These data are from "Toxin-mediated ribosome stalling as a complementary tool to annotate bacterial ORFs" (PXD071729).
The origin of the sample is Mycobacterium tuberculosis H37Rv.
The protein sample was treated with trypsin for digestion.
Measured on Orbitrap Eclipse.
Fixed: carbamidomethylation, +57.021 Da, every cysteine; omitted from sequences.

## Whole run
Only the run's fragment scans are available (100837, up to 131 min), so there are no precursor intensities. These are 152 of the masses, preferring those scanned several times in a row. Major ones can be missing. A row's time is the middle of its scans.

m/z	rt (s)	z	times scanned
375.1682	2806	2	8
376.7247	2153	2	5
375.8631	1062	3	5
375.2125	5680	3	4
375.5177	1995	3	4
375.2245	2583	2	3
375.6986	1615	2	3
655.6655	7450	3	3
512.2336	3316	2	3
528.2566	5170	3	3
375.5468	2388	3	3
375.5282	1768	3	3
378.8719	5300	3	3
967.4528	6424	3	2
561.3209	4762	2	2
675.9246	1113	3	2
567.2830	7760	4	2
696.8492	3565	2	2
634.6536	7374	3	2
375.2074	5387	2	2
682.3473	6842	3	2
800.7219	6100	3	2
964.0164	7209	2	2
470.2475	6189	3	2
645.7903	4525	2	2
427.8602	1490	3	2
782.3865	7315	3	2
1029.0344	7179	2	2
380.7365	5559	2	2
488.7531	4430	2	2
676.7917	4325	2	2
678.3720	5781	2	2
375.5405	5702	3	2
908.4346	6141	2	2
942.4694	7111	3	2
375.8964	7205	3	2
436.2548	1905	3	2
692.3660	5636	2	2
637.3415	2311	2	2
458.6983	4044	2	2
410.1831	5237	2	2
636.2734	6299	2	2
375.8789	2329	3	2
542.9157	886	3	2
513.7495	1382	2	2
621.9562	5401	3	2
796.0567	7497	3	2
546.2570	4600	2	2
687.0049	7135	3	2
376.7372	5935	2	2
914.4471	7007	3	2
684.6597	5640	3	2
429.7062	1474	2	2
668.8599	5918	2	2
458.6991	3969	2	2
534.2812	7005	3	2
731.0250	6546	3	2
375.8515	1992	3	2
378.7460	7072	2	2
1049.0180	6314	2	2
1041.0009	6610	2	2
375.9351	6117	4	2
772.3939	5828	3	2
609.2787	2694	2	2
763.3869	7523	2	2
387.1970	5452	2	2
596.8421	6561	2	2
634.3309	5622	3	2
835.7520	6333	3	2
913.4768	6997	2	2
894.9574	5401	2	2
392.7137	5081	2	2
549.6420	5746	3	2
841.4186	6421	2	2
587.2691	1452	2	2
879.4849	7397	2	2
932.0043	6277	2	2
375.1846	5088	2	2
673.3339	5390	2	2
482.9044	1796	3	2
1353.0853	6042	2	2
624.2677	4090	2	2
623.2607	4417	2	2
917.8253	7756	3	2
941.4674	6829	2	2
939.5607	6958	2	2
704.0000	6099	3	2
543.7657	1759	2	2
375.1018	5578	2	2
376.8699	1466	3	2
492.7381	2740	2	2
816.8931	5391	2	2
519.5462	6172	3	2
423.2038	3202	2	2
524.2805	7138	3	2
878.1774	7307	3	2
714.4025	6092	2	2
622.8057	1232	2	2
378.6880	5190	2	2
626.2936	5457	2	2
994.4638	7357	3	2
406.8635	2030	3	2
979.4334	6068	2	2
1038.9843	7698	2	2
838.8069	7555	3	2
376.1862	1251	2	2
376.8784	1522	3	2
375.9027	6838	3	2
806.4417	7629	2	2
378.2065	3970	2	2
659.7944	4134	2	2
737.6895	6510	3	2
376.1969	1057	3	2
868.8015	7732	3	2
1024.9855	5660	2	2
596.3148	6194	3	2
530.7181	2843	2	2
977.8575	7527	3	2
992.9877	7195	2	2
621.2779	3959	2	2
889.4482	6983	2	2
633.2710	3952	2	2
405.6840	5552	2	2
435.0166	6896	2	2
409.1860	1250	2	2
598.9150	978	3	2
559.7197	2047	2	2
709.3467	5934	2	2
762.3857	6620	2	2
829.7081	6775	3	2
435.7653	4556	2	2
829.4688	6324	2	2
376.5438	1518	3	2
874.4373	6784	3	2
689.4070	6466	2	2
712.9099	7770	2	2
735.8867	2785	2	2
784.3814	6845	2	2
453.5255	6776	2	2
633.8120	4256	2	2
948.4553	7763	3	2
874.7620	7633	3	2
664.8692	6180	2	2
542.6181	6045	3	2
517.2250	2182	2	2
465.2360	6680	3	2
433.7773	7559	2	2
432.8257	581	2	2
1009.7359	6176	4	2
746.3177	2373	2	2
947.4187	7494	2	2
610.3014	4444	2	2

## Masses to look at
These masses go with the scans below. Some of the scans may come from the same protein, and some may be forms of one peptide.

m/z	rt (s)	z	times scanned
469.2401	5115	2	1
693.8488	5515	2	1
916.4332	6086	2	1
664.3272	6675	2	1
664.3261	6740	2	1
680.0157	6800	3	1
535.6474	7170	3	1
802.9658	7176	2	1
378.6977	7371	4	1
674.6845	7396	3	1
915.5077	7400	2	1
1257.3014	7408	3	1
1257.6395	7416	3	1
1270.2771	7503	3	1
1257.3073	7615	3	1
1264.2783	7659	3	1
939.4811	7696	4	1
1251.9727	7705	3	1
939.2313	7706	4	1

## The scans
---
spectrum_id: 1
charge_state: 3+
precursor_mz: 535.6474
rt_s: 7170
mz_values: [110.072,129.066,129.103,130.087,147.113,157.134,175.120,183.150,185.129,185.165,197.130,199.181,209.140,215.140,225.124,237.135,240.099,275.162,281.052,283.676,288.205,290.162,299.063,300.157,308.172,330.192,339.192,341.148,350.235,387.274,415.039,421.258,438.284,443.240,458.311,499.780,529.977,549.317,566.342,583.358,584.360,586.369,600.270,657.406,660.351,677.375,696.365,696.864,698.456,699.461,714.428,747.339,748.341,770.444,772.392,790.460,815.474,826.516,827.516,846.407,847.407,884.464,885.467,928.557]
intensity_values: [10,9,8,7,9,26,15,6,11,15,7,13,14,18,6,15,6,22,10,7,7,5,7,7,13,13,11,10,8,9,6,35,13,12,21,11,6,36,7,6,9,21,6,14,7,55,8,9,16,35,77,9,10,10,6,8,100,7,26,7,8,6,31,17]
Peptide call: HVALQQLTGAQAVIR
Probability: 0.99
Next best: none found
Source protein: Acetolactate synthase large subunit IlvB1 (ilvB1, P9WG41)
Ions assigned:
| m/z | ion |
|---|---|
| 175.120 | y_1 |
| 288.205 | y_2 |
| 387.274 | y_3 |
| 458.311 | y_4 |
| 586.369 | y_5 |
| 657.406 | y_6 |
| 714.428 | y_7 |
| 815.474 | y_8 |
| 928.557 | y_9 |
| 237.135 | b_2 |
| 308.172 | b_3 |
| 421.258 | b_4 |
| 549.317 | b_5 |
| 275.162 | b_5^2 |
| 677.375 | b_6 |
| 339.192 | b_6^2 |
| 790.460 | b_7 |
| 290.162 | b_3-H2O |
| 660.351 | b_6-NH3 |
| 209.140 | a_2 |
| 529.977 | precursor-NH3^3 |
| 129.066 | int(GA) |
| 157.134 | int(AL-CO) |
| 185.129 | int(AL) |
| 197.130 | int(LT-H2O) |
| 215.140 | int(LT) |
| 110.072 | immonium H |

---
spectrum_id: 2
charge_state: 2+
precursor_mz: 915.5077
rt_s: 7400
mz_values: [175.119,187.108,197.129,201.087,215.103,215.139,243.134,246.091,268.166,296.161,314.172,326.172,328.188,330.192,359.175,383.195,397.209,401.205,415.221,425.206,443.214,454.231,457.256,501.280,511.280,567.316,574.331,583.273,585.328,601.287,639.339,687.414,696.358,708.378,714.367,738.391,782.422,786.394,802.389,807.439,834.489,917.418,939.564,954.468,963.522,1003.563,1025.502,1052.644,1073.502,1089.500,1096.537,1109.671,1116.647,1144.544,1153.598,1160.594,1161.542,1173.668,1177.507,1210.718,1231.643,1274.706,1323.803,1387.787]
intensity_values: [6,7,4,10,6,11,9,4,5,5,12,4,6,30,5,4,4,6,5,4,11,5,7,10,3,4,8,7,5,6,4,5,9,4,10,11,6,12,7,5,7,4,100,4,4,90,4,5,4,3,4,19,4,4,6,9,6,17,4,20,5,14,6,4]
Peptide call: ELAELTGIPVVTTLM[+15.9949]AR
Probability: 0.99
Next best: none found
Source protein: Acetolactate synthase large subunit IlvB1 (ilvB1, P9WG41)
Ions assigned:
| m/z | ion |
|---|---|
| 175.119 | y_1 |
| 708.378 | y_6 |
| 807.439 | y_7 |
| 1003.563 | y_9 |
| 1116.647 | y_10 |
| 1173.668 | y_11 |
| 1274.706 | y_12 |
| 243.134 | b_2 |
| 314.172 | b_3 |
| 443.214 | b_4 |
| 714.367 | b_7 |
| 939.564 | y_9-CH4SO |
| 1052.644 | y_10-CH4SO |
| 1109.671 | y_11-CH4SO |
| 1210.718 | y_12-CH4SO |
| 1323.803 | y_13-CH4SO |
| 296.161 | b_3-H2O |
| 425.206 | b_4-H2O |
| 639.339 | b_6-H2O |
| 696.358 | b_7-H2O |
| 215.139 | a_2 |
| 415.221 | a_4 |
| 268.166 | int(GIP) |
| 401.205 | int(ELTG) |
Probably co-isolated: NMITGAAQM[+15.9949]DGAILVVAATDGPMPQTR [z=3] - b_2 246.091, b_3 359.175, y_4 501.280, y_7 786.394, y_10 1073.502, y_11 1144.544, b_12 1177.507

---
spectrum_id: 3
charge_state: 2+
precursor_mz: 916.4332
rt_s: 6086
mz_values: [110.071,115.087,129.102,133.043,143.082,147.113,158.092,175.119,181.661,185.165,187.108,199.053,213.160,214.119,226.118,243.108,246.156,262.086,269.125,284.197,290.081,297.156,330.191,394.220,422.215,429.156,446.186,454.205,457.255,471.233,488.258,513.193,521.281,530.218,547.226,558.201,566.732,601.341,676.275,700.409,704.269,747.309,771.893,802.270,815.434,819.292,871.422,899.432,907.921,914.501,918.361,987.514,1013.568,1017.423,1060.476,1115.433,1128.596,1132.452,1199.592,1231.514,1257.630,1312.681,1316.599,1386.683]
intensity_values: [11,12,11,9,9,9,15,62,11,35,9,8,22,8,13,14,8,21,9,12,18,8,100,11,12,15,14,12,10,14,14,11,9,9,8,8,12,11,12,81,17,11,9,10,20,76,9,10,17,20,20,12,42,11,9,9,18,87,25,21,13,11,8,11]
Peptide call: CEREEDVVDVINQAR
Probability: 0.99
Next best: none found
Source protein: Acetolactate synthase large subunit IlvB1 (ilvB1, P9WG41)
Ions assigned:
| m/z | ion |
|---|---|
| 175.119 | y_1 |
| 246.156 | y_2 |
| 488.258 | y_4 |
| 601.341 | y_5 |
| 700.409 | y_6 |
| 815.434 | y_7 |
| 914.501 | y_8 |
| 1013.568 | y_9 |
| 1128.596 | y_10 |
| 1257.630 | y_11 |
| 1386.683 | y_12 |
| 771.893 | y_13^2 |
| 290.081 | b_2 |
| 446.186 | b_3 |
| 704.269 | b_5 |
| 819.292 | b_6 |
| 918.361 | b_7 |
| 1017.423 | b_8 |
| 1132.452 | b_9 |
| 566.732 | b_9^2 |
| 1231.514 | b_10 |
| 158.092 | y_1-NH3 |
| 471.233 | y_4-NH3 |
| 429.156 | b_3-NH3 |
| 558.201 | b_4-NH3 |
| 802.270 | b_6-NH3 |
| 1115.433 | b_9-NH3 |
| 133.043 | a_1 |
| 262.086 | a_2 |
| 676.275 | a_5 |
| 907.921 | precursor-NH3^2 |
| 185.165 | int(VI-CO) |
| 213.160 | int(VI) |
| 243.108 | int(NQ) |
| 530.218 | int(REED) |

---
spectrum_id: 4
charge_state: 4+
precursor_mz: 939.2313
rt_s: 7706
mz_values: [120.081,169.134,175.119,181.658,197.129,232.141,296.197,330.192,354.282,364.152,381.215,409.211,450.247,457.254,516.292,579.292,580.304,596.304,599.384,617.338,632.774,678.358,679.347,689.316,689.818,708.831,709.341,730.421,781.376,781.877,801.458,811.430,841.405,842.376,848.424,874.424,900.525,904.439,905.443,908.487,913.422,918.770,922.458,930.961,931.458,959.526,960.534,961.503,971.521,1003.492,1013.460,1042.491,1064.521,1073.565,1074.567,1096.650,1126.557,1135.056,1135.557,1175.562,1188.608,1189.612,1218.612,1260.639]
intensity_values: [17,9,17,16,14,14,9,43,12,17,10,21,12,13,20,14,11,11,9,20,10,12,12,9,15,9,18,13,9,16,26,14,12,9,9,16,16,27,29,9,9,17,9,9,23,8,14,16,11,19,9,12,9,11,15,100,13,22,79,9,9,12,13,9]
Peptide call: VGVCMATSGPGATNLVTPLADAQMDSIPVVAITGQVGR
Probability: 0.60
Next best: none found
Source protein: Acetolactate synthase large subunit IlvB1 (ilvB1, P9WG41), if the peptide is right
Ions assigned:
| m/z | ion |
|---|---|
| 175.119 | y_1 |
| 232.141 | y_2 |
| 516.292 | y_5 |
| 617.338 | y_6 |
| 730.421 | y_7 |
| 801.458 | y_8 |
| 900.525 | y_9 |
| 1096.650 | y_11 |
| 296.197 | int(PVV) |
| 596.304 | int(PLADAQ) |

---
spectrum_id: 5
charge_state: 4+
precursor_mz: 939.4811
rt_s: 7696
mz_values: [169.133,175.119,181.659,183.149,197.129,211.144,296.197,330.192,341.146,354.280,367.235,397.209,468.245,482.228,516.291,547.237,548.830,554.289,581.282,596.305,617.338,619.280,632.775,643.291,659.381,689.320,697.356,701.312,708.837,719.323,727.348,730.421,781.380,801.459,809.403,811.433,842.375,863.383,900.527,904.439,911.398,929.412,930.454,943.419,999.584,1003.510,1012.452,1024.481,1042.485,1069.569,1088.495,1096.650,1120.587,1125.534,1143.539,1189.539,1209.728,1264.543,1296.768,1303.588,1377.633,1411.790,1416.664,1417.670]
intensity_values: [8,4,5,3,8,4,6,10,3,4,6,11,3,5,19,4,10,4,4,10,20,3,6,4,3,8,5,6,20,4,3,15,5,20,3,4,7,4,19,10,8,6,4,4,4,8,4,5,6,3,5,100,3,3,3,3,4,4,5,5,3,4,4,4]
Peptide call: VGVCMATSGPGATNLVTPLADAQMDSIPVVAITGQVGR as its M+1 isotope
Probability: 0.98
Next best: none found
Source protein: Acetolactate synthase large subunit IlvB1 (ilvB1, P9WG41)
Ions assigned:
| m/z | ion |
|---|---|
| 175.119 | y_1 |
| 516.291 | y_5 |
| 617.338 | y_6 |
| 730.421 | y_7 |
| 801.459 | y_8 |
| 900.527 | y_9 |
| 1096.650 | y_11 |
| 548.830 | y_11^2 |
| 1209.728 | y_12 |
| 1296.768 | y_13 |
| 1411.790 | y_14 |
| 1069.569 | y_21^2 |
| 547.237 | b_5 |
| 719.323 | b_7 |
| 863.383 | b_9 |
| 1088.495 | b_12 |
| 1189.539 | b_13 |
| 1303.588 | b_14 |
| 1416.664 | b_15 |
| 701.312 | b_7-H2O |
| 169.133 | int(PV-CO) |
| 183.149 | int(PL-CO) |
| 197.129 | int(PV) |
| 211.144 | int(PL) |
| 296.197 | int(PVV) |
| 367.235 | int(PVVA) |
| 397.209 | int(PLAD) |
| 468.245 | int(PLADA) |
| 596.305 | int(PLADAQ) |
| 1417.670 | b_15 13C |

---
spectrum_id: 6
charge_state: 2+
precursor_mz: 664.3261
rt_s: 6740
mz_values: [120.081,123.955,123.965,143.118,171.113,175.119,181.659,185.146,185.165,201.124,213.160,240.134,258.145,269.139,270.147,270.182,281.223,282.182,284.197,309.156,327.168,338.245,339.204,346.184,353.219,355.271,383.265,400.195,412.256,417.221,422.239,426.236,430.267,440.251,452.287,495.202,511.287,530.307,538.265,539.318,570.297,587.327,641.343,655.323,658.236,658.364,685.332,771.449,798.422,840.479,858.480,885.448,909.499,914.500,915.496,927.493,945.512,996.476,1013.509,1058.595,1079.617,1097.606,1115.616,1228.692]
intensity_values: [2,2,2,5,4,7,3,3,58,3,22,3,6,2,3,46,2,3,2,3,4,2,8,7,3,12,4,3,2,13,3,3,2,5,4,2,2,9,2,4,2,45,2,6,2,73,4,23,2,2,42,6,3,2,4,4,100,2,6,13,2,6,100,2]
Peptide call: QWQSLFYAER
Probability: 0.90
Next best: none found
Source protein: Acetolactate synthase large subunit IlvB1 (ilvB1, P9WG41)
Ions assigned:
| m/z | ion |
|---|---|
| 175.119 | y_1 |
| 538.265 | y_4 |
| 685.332 | y_5 |
| 798.422 | y_6 |
| 885.448 | y_7 |
| 1013.509 | y_8 |
| 996.476 | y_8-NH3 |
| 655.323 | precursor-H2O^2 |
| 120.081 | immonium F |
Probably co-isolated: VIGLSSIAGIAGNR [z=2] - b_2 213.160, b_3 270.182, y_3 346.184, b_4 383.265, y_4 417.221, y_5 530.307, y_6 587.327, y_7 658.364, y_8 771.449, y_9 858.480, y_10 945.512, y_11 1058.595, y_12 1115.616

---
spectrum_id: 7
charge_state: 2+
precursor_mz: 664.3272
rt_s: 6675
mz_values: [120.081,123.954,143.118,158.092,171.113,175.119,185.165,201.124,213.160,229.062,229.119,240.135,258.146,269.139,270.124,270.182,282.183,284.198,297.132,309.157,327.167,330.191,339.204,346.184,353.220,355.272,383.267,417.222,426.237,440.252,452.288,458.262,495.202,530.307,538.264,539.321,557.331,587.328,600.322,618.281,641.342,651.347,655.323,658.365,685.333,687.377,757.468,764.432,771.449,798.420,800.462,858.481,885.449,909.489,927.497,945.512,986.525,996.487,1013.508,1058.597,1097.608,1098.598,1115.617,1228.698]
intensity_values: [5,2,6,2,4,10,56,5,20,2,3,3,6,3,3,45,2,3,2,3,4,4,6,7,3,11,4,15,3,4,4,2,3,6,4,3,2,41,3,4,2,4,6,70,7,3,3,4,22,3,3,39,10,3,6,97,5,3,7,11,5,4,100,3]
Same precursor as scan 6. Recurring here: scan 6's y_1, y_4, y_5, y_6, y_7 and y_8.
Peptide call: QWQSLFYAER
Probability: 0.90
Next best: none found
Source protein: Acetolactate synthase large subunit IlvB1 (ilvB1, P9WG41)
Ions assigned:
| m/z | ion |
|---|---|
| 175.119 | y_1 |
| 538.264 | y_4 |
| 685.333 | y_5 |
| 798.420 | y_6 |
| 885.449 | y_7 |
| 1013.508 | y_8 |
| 158.092 | y_1-NH3 |
| 996.487 | y_8-NH3 |
| 297.132 | b_2-H2O |
| 655.323 | precursor-H2O^2 |
| 120.081 | immonium F |
Probably co-isolated: VIGLSSIAGIAGNR [z=2] - b_2 213.160, b_3 270.182, y_3 346.184, b_4 383.267, y_4 417.222, y_5 530.307, b_6 557.331, y_6 587.328, y_7 658.365, y_8 771.449, y_9 858.481, y_10 945.512, y_11 1058.597, y_12 1115.617, y_13 1228.698

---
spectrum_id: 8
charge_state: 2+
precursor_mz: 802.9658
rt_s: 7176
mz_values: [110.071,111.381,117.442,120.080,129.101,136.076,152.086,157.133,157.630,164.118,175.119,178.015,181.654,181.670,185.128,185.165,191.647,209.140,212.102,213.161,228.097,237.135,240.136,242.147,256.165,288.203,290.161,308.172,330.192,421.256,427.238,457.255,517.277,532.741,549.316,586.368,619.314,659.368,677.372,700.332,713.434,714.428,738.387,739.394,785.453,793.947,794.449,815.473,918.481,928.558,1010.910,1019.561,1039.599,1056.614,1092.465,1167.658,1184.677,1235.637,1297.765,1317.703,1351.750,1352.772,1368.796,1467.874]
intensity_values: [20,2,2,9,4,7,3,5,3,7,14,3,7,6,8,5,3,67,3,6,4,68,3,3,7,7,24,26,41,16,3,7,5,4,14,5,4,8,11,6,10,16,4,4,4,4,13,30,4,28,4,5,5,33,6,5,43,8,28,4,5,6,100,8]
Same neutral mass as scan 1, in a different charge state and at about the same time. The peaks in common include scan 1's b_5, b_6, y_1, y_2, y_5, y_7, y_8 and y_9.
Peptide call: HVALQQLTGAQAVIR
Probability: 0.99
Next best: none found
Source protein: Acetolactate synthase large subunit IlvB1 (ilvB1, P9WG41)
Ions assigned:
| m/z | ion |
|---|---|
| 175.119 | y_1 |
| 288.203 | y_2 |
| 586.368 | y_5 |
| 714.428 | y_7 |
| 815.473 | y_8 |
| 928.558 | y_9 |
| 1056.614 | y_10 |
| 1184.677 | y_11 |
| 1297.765 | y_12 |
| 1368.796 | y_13 |
| 1467.874 | y_14 |
| 237.135 | b_2 |
| 308.172 | b_3 |
| 421.256 | b_4 |
| 549.316 | b_5 |
| 677.372 | b_6 |
| 1019.561 | b_10 |
| 659.368 | b_13^2 |
| 1039.599 | y_10-NH3 |
| 1167.658 | y_11-NH3 |
| 290.161 | b_3-H2O |
| 209.140 | a_2 |
| 794.449 | precursor-NH3^2 |
| 157.133 | int(AL-CO) |
| 185.128 | int(AL) |
| 185.165 | int(VI-CO) |
| 213.161 | int(VI) |
| 110.071 | immonium H |

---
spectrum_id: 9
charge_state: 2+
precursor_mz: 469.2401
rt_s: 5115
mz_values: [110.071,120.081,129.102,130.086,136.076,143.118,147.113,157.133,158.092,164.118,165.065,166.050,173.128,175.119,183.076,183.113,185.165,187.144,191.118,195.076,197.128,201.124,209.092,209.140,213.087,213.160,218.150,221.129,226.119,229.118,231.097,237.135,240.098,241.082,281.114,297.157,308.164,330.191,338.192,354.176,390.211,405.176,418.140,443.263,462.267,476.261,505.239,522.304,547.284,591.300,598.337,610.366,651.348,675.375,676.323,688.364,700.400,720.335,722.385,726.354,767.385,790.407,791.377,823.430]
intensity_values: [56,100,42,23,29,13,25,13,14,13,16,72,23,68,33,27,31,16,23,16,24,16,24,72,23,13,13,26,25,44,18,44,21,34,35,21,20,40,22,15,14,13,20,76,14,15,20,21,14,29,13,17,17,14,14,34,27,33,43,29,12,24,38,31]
Peptide call: FDDRVTGK
Probability: 0.90
Next best: none found
Source protein: Acetolactate synthase large subunit IlvB1 (ilvB1, P9WG41)
Ions assigned:
| m/z | ion |
|---|---|
| 147.113 | y_1 |
| 675.375 | y_6 |
| 338.192 | y_6^2 |
| 790.407 | y_7 |
| 791.377 | b_7 |
| 129.102 | y_1-H2O |
| 130.086 | y_1-NH3 |
| 120.081 | immonium F |

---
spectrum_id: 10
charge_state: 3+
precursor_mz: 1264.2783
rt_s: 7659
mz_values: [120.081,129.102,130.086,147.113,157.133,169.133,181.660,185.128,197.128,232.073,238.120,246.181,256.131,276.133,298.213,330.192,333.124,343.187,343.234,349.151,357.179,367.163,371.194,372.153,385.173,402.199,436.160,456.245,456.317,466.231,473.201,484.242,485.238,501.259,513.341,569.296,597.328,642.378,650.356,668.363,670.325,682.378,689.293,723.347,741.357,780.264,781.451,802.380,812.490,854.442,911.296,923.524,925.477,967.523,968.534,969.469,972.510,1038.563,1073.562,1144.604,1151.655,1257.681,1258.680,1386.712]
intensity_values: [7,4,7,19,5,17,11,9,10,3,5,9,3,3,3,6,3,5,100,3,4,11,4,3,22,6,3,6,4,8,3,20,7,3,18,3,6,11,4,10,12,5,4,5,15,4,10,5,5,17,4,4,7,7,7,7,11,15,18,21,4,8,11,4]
Peptide call: IALPGTEVWAIDGDGCFQMTNQELATCAVEGIPVK
Probability: 0.99
Next best: none found
Source protein: Acetolactate synthase large subunit IlvB1 (ilvB1, P9WG41)
Ions assigned:
| m/z | ion |
|---|---|
| 147.113 | y_1 |
| 246.181 | y_2 |
| 343.234 | y_3 |
| 456.317 | y_4 |
| 513.341 | y_5 |
| 642.378 | y_6 |
| 812.490 | y_8 |
| 972.510 | y_9 |
| 1073.562 | y_10 |
| 1144.604 | y_11 |
| 1257.681 | y_12 |
| 1386.712 | y_13 |
| 185.128 | b_2 |
| 298.213 | b_3 |
| 682.378 | b_7 |
| 781.451 | b_8 |
| 967.523 | b_9 |
| 1038.563 | b_10 |
| 1151.655 | b_11 |
| 129.102 | y_1-H2O |
| 130.086 | y_1-NH3 |
| 157.133 | a_2 |
| 169.133 | int(PV-CO) |
| 197.128 | int(PV) |
| 238.120 | int(PGT-H2O) |
| 256.131 | int(PGT) |
| 276.133 | int(FQ) |
| 333.124 | int(ATC) |
| 357.179 | int(AIDG) |
| 371.194 | int(QEL) |
| 372.153 | int(NQE) |
| 385.173 | int(PGTE) |
| 473.201 | int(TNQE) |
| 484.242 | int(PGTEV) |
| 485.238 | int(NQEL) |
| 120.081 | immonium F |
| 968.534 | b_9 13C |
| 1258.680 | y_12 13C |

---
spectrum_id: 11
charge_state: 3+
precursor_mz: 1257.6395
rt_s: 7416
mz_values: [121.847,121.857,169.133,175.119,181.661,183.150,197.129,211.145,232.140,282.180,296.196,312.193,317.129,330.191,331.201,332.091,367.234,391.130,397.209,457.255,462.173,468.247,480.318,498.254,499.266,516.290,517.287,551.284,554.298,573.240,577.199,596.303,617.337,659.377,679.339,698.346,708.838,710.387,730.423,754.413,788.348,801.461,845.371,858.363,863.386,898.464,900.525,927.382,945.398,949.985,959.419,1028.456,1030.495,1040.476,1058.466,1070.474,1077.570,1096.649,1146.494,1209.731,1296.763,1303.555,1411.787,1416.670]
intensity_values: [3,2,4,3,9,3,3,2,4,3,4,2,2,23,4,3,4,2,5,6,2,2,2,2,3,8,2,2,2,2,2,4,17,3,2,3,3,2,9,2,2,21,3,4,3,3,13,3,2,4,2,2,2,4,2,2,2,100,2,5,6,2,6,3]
Peptide call: VGVCMATSGPGATNLVTPLADAQM[+15.9949]DSIPVVAITGQVGR as its M+1 isotope
Probability: 0.90
Next best: none found
Source protein: Acetolactate synthase large subunit IlvB1 (ilvB1, P9WG41)
Ions assigned:
| m/z | ion |
|---|---|
| 175.119 | y_1 |
| 232.140 | y_2 |
| 516.290 | y_5 |
| 617.337 | y_6 |
| 730.423 | y_7 |
| 801.461 | y_8 |
| 900.525 | y_9 |
| 1096.649 | y_11 |
| 1209.731 | y_12 |
| 1296.763 | y_13 |
| 1411.787 | y_14 |
| 1077.570 | y_21^2 |
| 863.386 | b_9 |
| 1416.670 | b_15 |
| 499.266 | y_5-NH3 |
| 788.348 | b_8-H2O |
| 845.371 | b_9-H2O |
| 1070.474 | b_12-H2O |
| 169.133 | int(PV-CO) |
| 183.150 | int(PL-CO) |
| 197.129 | int(PV) |
| 211.145 | int(PL) |
| 282.180 | int(PLA) |
| 296.196 | int(PVV) |
| 312.193 | int(TPL) |
| 317.129 | int(GVC) |
| 367.234 | int(PVVA) |
| 391.130 | int(QM[+15.9949]D) |
| 397.209 | int(PLAD) |
| 468.247 | int(PLADA) |
| 480.318 | int(PVVAI) |
| 554.298 | int(PGATNL) |
| 596.303 | int(PLADAQ) |

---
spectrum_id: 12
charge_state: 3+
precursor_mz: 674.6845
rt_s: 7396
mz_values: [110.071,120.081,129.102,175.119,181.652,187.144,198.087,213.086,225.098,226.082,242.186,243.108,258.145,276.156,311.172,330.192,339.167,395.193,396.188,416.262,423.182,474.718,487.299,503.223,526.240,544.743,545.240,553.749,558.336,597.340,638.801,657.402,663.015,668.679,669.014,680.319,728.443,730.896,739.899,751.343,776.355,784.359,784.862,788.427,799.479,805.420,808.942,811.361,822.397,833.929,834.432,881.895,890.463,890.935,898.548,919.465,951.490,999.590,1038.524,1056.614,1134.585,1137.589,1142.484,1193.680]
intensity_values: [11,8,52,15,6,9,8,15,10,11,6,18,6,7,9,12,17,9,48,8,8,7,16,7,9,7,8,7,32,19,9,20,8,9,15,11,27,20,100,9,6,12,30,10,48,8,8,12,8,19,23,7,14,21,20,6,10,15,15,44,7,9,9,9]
Peptide call: QNLGMPGMHGTVAAVAALQR
Probability: 0.99
Next best: none found
Source protein: Acetolactate synthase large subunit IlvB1 (ilvB1, P9WG41)
Ions assigned:
| m/z | ion |
|---|---|
| 175.119 | y_1 |
| 416.262 | y_3 |
| 487.299 | y_4 |
| 558.336 | y_5 |
| 657.402 | y_6 |
| 728.443 | y_7 |
| 799.479 | y_8 |
| 898.548 | y_9 |
| 999.590 | y_10 |
| 1056.614 | y_11 |
| 1193.680 | y_12 |
| 597.340 | y_12^2 |
| 739.899 | y_15^2 |
| 805.420 | y_16^2 |
| 833.929 | y_17^2 |
| 890.463 | y_18^2 |
| 243.108 | b_2 |
| 730.896 | y_15-H2O^2 |
| 225.098 | b_2-H2O |
| 226.082 | b_2-NH3 |
| 339.167 | b_3-NH3 |
| 396.188 | b_4-NH3 |
| 526.240 | b_5-H2O |
| 680.319 | b_7-H2O |
| 811.361 | b_8-H2O |
| 474.718 | b_9-H2O^2 |
| 503.223 | b_10-H2O^2 |
| 553.749 | b_11-H2O^2 |
| 638.801 | b_13-H2O^2 |
| 668.679 | precursor-H2O^3 |
| 669.014 | precursor-NH3^3 |
| 258.145 | int(GTV) |
| 423.182 | int(PGMH) |
| 110.071 | immonium H |
| 834.432 | y_17^2 13C |

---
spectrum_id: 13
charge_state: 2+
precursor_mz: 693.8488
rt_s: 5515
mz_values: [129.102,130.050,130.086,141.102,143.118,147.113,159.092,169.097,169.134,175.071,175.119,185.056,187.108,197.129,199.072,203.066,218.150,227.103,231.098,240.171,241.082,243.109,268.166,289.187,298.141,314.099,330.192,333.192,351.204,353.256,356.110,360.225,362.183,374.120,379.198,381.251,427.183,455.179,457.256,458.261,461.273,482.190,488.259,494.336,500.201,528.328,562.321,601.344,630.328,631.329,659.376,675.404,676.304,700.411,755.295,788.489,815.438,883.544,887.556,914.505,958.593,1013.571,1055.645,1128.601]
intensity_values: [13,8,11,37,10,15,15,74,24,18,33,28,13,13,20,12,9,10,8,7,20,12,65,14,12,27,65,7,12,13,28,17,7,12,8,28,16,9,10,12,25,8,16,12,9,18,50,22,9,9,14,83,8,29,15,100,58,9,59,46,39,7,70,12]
Against scan 3, this peptide measures about 445.17 Da lighter. Recurring here: that scan's y_1, y_4, y_5, y_6, y_7, y_8, y_9 and y_10. Shifted by that mass: scan 3's b_6 to 374.120 (b_3 here).
Peptide call: EEDVVDVINQAR
Probability: 0.99
Next best: none found
Source protein: Acetolactate synthase large subunit IlvB1 (ilvB1, P9WG41)
Ions assigned:
| m/z | ion |
|---|---|
| 175.119 | y_1 |
| 488.259 | y_4 |
| 601.344 | y_5 |
| 700.411 | y_6 |
| 815.438 | y_7 |
| 914.505 | y_8 |
| 1013.571 | y_9 |
| 1128.601 | y_10 |
| 374.120 | b_3 |
| 241.082 | b_2-H2O |
| 356.110 | b_3-H2O |
| 455.179 | b_4-H2O |
| 231.098 | a_2 |
Probably co-isolated: DSEPAVILTTAAAK [z=2] - y_1 147.113, b_2 203.066, y_2 218.150, y_3 289.187, y_4 360.225, y_5 461.273, b_5 500.201, y_6 562.321, y_7 675.404, y_8 788.489, y_9 887.556, y_10 958.593, y_11 1055.645

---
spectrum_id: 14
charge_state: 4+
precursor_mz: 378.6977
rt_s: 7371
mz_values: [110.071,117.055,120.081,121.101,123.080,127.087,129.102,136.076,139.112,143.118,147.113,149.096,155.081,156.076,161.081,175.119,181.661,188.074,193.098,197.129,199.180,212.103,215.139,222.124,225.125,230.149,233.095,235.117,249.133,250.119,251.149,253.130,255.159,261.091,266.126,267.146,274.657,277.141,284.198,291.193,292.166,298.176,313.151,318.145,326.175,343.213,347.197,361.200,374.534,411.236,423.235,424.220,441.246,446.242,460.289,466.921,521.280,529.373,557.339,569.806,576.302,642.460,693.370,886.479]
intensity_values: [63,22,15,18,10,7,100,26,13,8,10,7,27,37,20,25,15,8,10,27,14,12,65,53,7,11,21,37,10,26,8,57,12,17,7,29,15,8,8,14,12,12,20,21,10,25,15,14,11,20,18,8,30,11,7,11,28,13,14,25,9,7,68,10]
Peptide call: MELPGYKPNTKPH
Probability: 0.99
Next best: none found
Source protein: Acetolactate synthase large subunit IlvB1 (ilvB1, P9WG41)
Ions assigned:
| m/z | ion |
|---|---|
| 156.076 | y_1 |
| 253.130 | y_2 |
| 693.370 | y_6 |
| 411.236 | y_7^2 |
| 521.280 | y_9^2 |
| 569.806 | y_10^2 |
| 261.091 | b_2 |
| 233.095 | a_2 |
| 313.151 | int(PNT) |
| 318.145 | int(PGY) |
| 441.246 | int(KPNT) |
| 446.242 | int(PGYK) |
| 110.071 | immonium H |
| 136.076 | immonium Y |

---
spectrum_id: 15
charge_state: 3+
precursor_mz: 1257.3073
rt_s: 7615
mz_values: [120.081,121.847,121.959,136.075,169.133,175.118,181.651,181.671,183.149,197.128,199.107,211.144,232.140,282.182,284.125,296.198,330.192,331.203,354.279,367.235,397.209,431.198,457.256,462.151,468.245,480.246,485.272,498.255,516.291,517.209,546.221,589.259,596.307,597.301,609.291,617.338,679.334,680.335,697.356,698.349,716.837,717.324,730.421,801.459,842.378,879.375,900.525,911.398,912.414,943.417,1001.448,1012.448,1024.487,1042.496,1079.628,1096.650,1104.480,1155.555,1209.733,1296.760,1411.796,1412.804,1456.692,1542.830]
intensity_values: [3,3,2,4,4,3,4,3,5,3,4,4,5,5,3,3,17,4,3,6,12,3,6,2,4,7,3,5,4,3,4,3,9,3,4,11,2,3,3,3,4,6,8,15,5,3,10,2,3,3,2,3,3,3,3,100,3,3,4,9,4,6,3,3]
Peptide call: VGVCM[+15.9949]ATSGPGATNLVTPLADAQMDSIPVVAITGQVGR
Probability: 0.90
Next best: none found
Source protein: Acetolactate synthase large subunit IlvB1 (ilvB1, P9WG41)
Ions assigned:
| m/z | ion |
|---|---|
| 175.118 | y_1 |
| 232.140 | y_2 |
| 516.291 | y_5 |
| 617.338 | y_6 |
| 730.421 | y_7 |
| 801.459 | y_8 |
| 900.525 | y_9 |
| 1096.650 | y_11 |
| 1209.733 | y_12 |
| 1296.760 | y_13 |
| 1411.796 | y_14 |
| 1542.830 | y_15 |
| 879.375 | b_9 |
| 1104.480 | b_12 |
| 1079.628 | y_11-NH3 |
| 169.133 | int(PV-CO) |
| 183.149 | int(PL-CO) |
| 197.128 | int(PV) |
| 199.107 | int(TP) |
| 211.144 | int(PL) |
| 282.182 | int(PLA) |
| 296.198 | int(PVV) |
| 367.235 | int(PVVA) |
| 397.209 | int(PLAD) |
| 468.245 | int(PLADA) |
| 596.307 | int(PLADAQ) |
| 1412.804 | y_14 13C |

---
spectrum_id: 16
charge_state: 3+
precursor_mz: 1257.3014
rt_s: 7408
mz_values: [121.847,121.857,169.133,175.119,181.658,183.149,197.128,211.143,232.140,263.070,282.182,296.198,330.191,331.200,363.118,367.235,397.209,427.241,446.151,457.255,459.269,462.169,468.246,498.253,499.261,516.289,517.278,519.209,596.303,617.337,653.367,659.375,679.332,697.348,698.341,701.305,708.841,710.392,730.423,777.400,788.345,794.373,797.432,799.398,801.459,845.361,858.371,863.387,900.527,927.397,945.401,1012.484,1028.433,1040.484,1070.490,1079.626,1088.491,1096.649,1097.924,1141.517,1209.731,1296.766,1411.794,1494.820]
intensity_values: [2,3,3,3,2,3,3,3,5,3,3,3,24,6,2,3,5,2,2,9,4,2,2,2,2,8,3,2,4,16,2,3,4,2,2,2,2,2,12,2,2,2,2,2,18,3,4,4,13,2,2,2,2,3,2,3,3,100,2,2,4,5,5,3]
The same precursor as scan 15, but 3 min earlier. A modification may sit on another residue here, which would move the fragments between the two sites. Recurring here: scan 15's y_6, y_7, y_8, y_9, y_11, y_12, y_13 and y_14.
Peptide call: VGVCMATSGPGATNLVTPLADAQM[+15.9949]DSIPVVAITGQVGR
Probability: 0.90
Next best: none found
Source protein: Acetolactate synthase large subunit IlvB1 (ilvB1, P9WG41)
Ions assigned:
| m/z | ion |
|---|---|
| 175.119 | y_1 |
| 232.140 | y_2 |
| 459.269 | y_4 |
| 516.289 | y_5 |
| 617.337 | y_6 |
| 730.423 | y_7 |
| 801.459 | y_8 |
| 900.527 | y_9 |
| 1096.649 | y_11 |
| 1209.731 | y_12 |
| 1296.766 | y_13 |
| 1411.794 | y_14 |
| 1088.491 | b_12 |
| 499.261 | y_5-NH3 |
| 1079.626 | y_11-NH3 |
| 788.345 | b_8-H2O |
| 845.361 | b_9-H2O |
| 169.133 | int(PV-CO) |
| 183.149 | int(PL-CO) |
| 197.128 | int(PV) |
| 211.143 | int(PL) |
| 263.070 | int(M[+15.9949]D) |
| 282.182 | int(PLA) |
| 296.198 | int(PVV) |
| 363.118 | int(CMA) |
| 367.235 | int(PVVA) |
| 397.209 | int(PLAD) |
| 462.169 | int(DAQM[+15.9949]) |
| 468.246 | int(PLADA) |
| 596.303 | int(PLADAQ) |

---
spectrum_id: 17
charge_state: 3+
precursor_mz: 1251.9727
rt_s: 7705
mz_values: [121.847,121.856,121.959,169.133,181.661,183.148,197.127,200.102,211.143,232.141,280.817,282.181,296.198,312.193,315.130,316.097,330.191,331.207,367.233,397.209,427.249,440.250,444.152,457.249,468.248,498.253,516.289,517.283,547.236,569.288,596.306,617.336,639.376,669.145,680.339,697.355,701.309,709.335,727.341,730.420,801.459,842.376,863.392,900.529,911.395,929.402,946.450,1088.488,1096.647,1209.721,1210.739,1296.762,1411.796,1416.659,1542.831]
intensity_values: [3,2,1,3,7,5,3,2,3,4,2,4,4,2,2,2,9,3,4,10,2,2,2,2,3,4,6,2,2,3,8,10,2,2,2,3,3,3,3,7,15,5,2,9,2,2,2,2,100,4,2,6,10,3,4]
Against scan 16, the neutral mass is about 15.99 Da lighter. The peaks in common include scan 16's y_6, y_7, y_8, y_9, y_11, y_12, y_13 and y_14.
Peptide call: VGVCMATSGPGATNLVTPLADAQMDSIPVVAITGQVGR
Probability: 0.90
Next best: none found
Source protein: Acetolactate synthase large subunit IlvB1 (ilvB1, P9WG41)
Ions assigned:
| m/z | ion |
|---|---|
| 232.141 | y_2 |
| 331.207 | y_3 |
| 516.289 | y_5 |
| 617.336 | y_6 |
| 730.420 | y_7 |
| 801.459 | y_8 |
| 900.529 | y_9 |
| 1096.647 | y_11 |
| 1209.721 | y_12 |
| 1296.762 | y_13 |
| 1411.796 | y_14 |
| 1542.831 | y_15 |
| 547.236 | b_5 |
| 1088.488 | b_12 |
| 1416.659 | b_15 |
| 701.309 | b_7-H2O |
| 169.133 | int(PV-CO) |
| 183.148 | int(PL-CO) |
| 197.127 | int(PV) |
| 200.102 | int(AQ) |
| 211.143 | int(PL) |
| 282.181 | int(PLA) |
| 296.198 | int(PVV) |
| 312.193 | int(TPL) |
| 315.130 | int(DAQ) |
| 367.233 | int(PVVA) |
| 397.209 | int(PLAD) |
| 468.248 | int(PLADA) |
| 596.306 | int(PLADAQ) |

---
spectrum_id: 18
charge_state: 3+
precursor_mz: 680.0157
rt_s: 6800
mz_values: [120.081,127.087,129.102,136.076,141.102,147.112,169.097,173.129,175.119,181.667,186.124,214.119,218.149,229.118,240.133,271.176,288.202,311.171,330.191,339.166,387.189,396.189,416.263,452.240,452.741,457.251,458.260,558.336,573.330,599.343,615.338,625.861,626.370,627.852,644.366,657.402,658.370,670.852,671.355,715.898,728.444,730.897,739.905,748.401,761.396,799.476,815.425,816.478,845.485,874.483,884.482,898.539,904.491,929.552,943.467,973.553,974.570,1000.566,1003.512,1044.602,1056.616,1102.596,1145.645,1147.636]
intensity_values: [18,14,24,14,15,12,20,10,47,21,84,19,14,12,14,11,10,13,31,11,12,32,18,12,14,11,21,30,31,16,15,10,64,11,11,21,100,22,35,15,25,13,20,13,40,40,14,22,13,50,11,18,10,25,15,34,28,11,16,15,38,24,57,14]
Against scan 12, this peptide measures about 15.99 Da heavier. Recurring here: scan 12's y_3, y_5, y_6, y_7, y_8, y_9, y_11 and y_15^2.
Peptide call: QNLGM[+15.9949]PGMHGTVAAVAALQR
Probability: 0.80
Next best: QNLGMPGM[+15.9949]HGTVAAVAALQR (0.10)
Source protein: Acetolactate synthase large subunit IlvB1 (ilvB1, P9WG41)
Ions assigned for the leading candidate:
| m/z | ion |
|---|---|
| 175.119 | y_1 |
| 416.263 | y_3 |
| 558.336 | y_5 |
| 657.402 | y_6 |
| 728.444 | y_7 |
| 799.476 | y_8 |
| 898.539 | y_9 |
| 1056.616 | y_11 |
| 739.905 | y_15^2 |
| 730.897 | y_15-H2O^2 |
| 339.166 | b_3-NH3 |
| 396.189 | b_4-NH3 |

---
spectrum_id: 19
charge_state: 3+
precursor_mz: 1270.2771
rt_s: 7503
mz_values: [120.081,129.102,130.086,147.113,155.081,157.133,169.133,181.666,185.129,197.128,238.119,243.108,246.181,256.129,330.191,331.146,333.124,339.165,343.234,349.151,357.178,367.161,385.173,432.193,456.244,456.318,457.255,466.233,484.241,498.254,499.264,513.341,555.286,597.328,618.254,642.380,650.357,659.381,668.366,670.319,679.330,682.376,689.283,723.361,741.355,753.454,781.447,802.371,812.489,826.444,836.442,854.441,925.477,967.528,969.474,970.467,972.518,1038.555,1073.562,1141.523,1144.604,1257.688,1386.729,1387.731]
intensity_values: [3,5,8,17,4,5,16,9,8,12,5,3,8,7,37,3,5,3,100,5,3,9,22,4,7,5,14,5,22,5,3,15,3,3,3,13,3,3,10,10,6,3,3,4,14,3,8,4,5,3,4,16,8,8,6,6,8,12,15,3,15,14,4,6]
Peptide call: IALPGTEVWAIDGDGCFQM[+15.9949]TNQELATCAVEGIPVK as its M+2 isotope
Probability: 0.98
Next best: none found
Source protein: Acetolactate synthase large subunit IlvB1 (ilvB1, P9WG41)
Ions assigned:
| m/z | ion |
|---|---|
| 147.113 | y_1 |
| 246.181 | y_2 |
| 343.234 | y_3 |
| 456.318 | y_4 |
| 513.341 | y_5 |
| 642.380 | y_6 |
| 812.489 | y_8 |
| 972.518 | y_9 |
| 1073.562 | y_10 |
| 1144.604 | y_11 |
| 1257.688 | y_12 |
| 1386.729 | y_13 |
| 185.129 | b_2 |
| 682.376 | b_7 |
| 781.447 | b_8 |
| 967.528 | b_9 |
| 1038.555 | b_10 |
| 129.102 | y_1-H2O |
| 130.086 | y_1-NH3 |
| 157.133 | a_2 |
| 753.454 | a_8 |
| 155.081 | int(PG) |
| 169.133 | int(PV-CO) |
| 197.128 | int(PV) |
| 238.119 | int(PGT-H2O) |
| 243.108 | int(NQ) |
| 256.129 | int(PGT) |
| 331.146 | int(CAV) |
| 333.124 | int(ATC) |
| 357.178 | int(AIDG) |
| 385.173 | int(PGTE) |
| 432.193 | int(TCAV) |
| 484.241 | int(PGTEV) |
| 670.319 | int(PGTEVW) |
| 120.081 | immonium F |
| 1387.731 | y_13 13C |

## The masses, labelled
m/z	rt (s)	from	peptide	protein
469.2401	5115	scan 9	FDDRVTGK	ilvB1
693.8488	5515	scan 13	EEDVVDVINQAR	ilvB1
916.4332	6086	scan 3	CEREEDVVDVINQAR	ilvB1
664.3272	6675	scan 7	QWQSLFYAER	ilvB1
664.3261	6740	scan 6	QWQSLFYAER	ilvB1
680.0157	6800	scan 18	QNLGM[+15.9949]PGMHGTVAAVAALQR (site uncertain)	ilvB1
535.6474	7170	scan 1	HVALQQLTGAQAVIR	ilvB1
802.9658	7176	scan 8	HVALQQLTGAQAVIR	ilvB1
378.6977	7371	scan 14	MELPGYKPNTKPH	ilvB1
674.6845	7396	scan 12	QNLGMPGMHGTVAAVAALQR	ilvB1
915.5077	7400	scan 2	ELAELTGIPVVTTLM[+15.9949]AR	ilvB1
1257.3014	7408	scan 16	VGVCMATSGPGATNLVTPLADAQM[+15.9949]DSIPVVAITGQVGR	ilvB1
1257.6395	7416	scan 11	VGVCMATSGPGATNLVTPLADAQM[+15.9949]DSIPVVAITGQVGR as its M+1 isotope	ilvB1
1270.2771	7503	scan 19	IALPGTEVWAIDGDGCFQM[+15.9949]TNQELATCAVEGIPVK as its M+2 isotope	ilvB1
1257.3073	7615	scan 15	VGVCM[+15.9949]ATSGPGATNLVTPLADAQMDSIPVVAITGQVGR	ilvB1
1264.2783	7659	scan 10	IALPGTEVWAIDGDGCFQMTNQELATCAVEGIPVK	ilvB1
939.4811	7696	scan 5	VGVCMATSGPGATNLVTPLADAQMDSIPVVAITGQVGR as its M+1 isotope	ilvB1
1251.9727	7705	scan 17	VGVCMATSGPGATNLVTPLADAQMDSIPVVAITGQVGR	ilvB1
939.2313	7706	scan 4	VGVCMATSGPGATNLVTPLADAQMDSIPVVAITGQVGR (uncertain)	ilvB1, if the peptide is right

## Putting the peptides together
- Scans 1, 2, 3, 5, 6, 7, 8, 9, 10, 11, 12, 13, 14, 15, 16, 17, 18 and 19: 10 peptides of Acetolactate synthase large subunit IlvB1 (ilvB1, P9WG41). These scans cover residues 32-46, 102-139, 212-224, 260-276, 285-304, 315-322, 467-501, 515-524 and 554-568 of its 618 residues. Scan 4 may belong here too.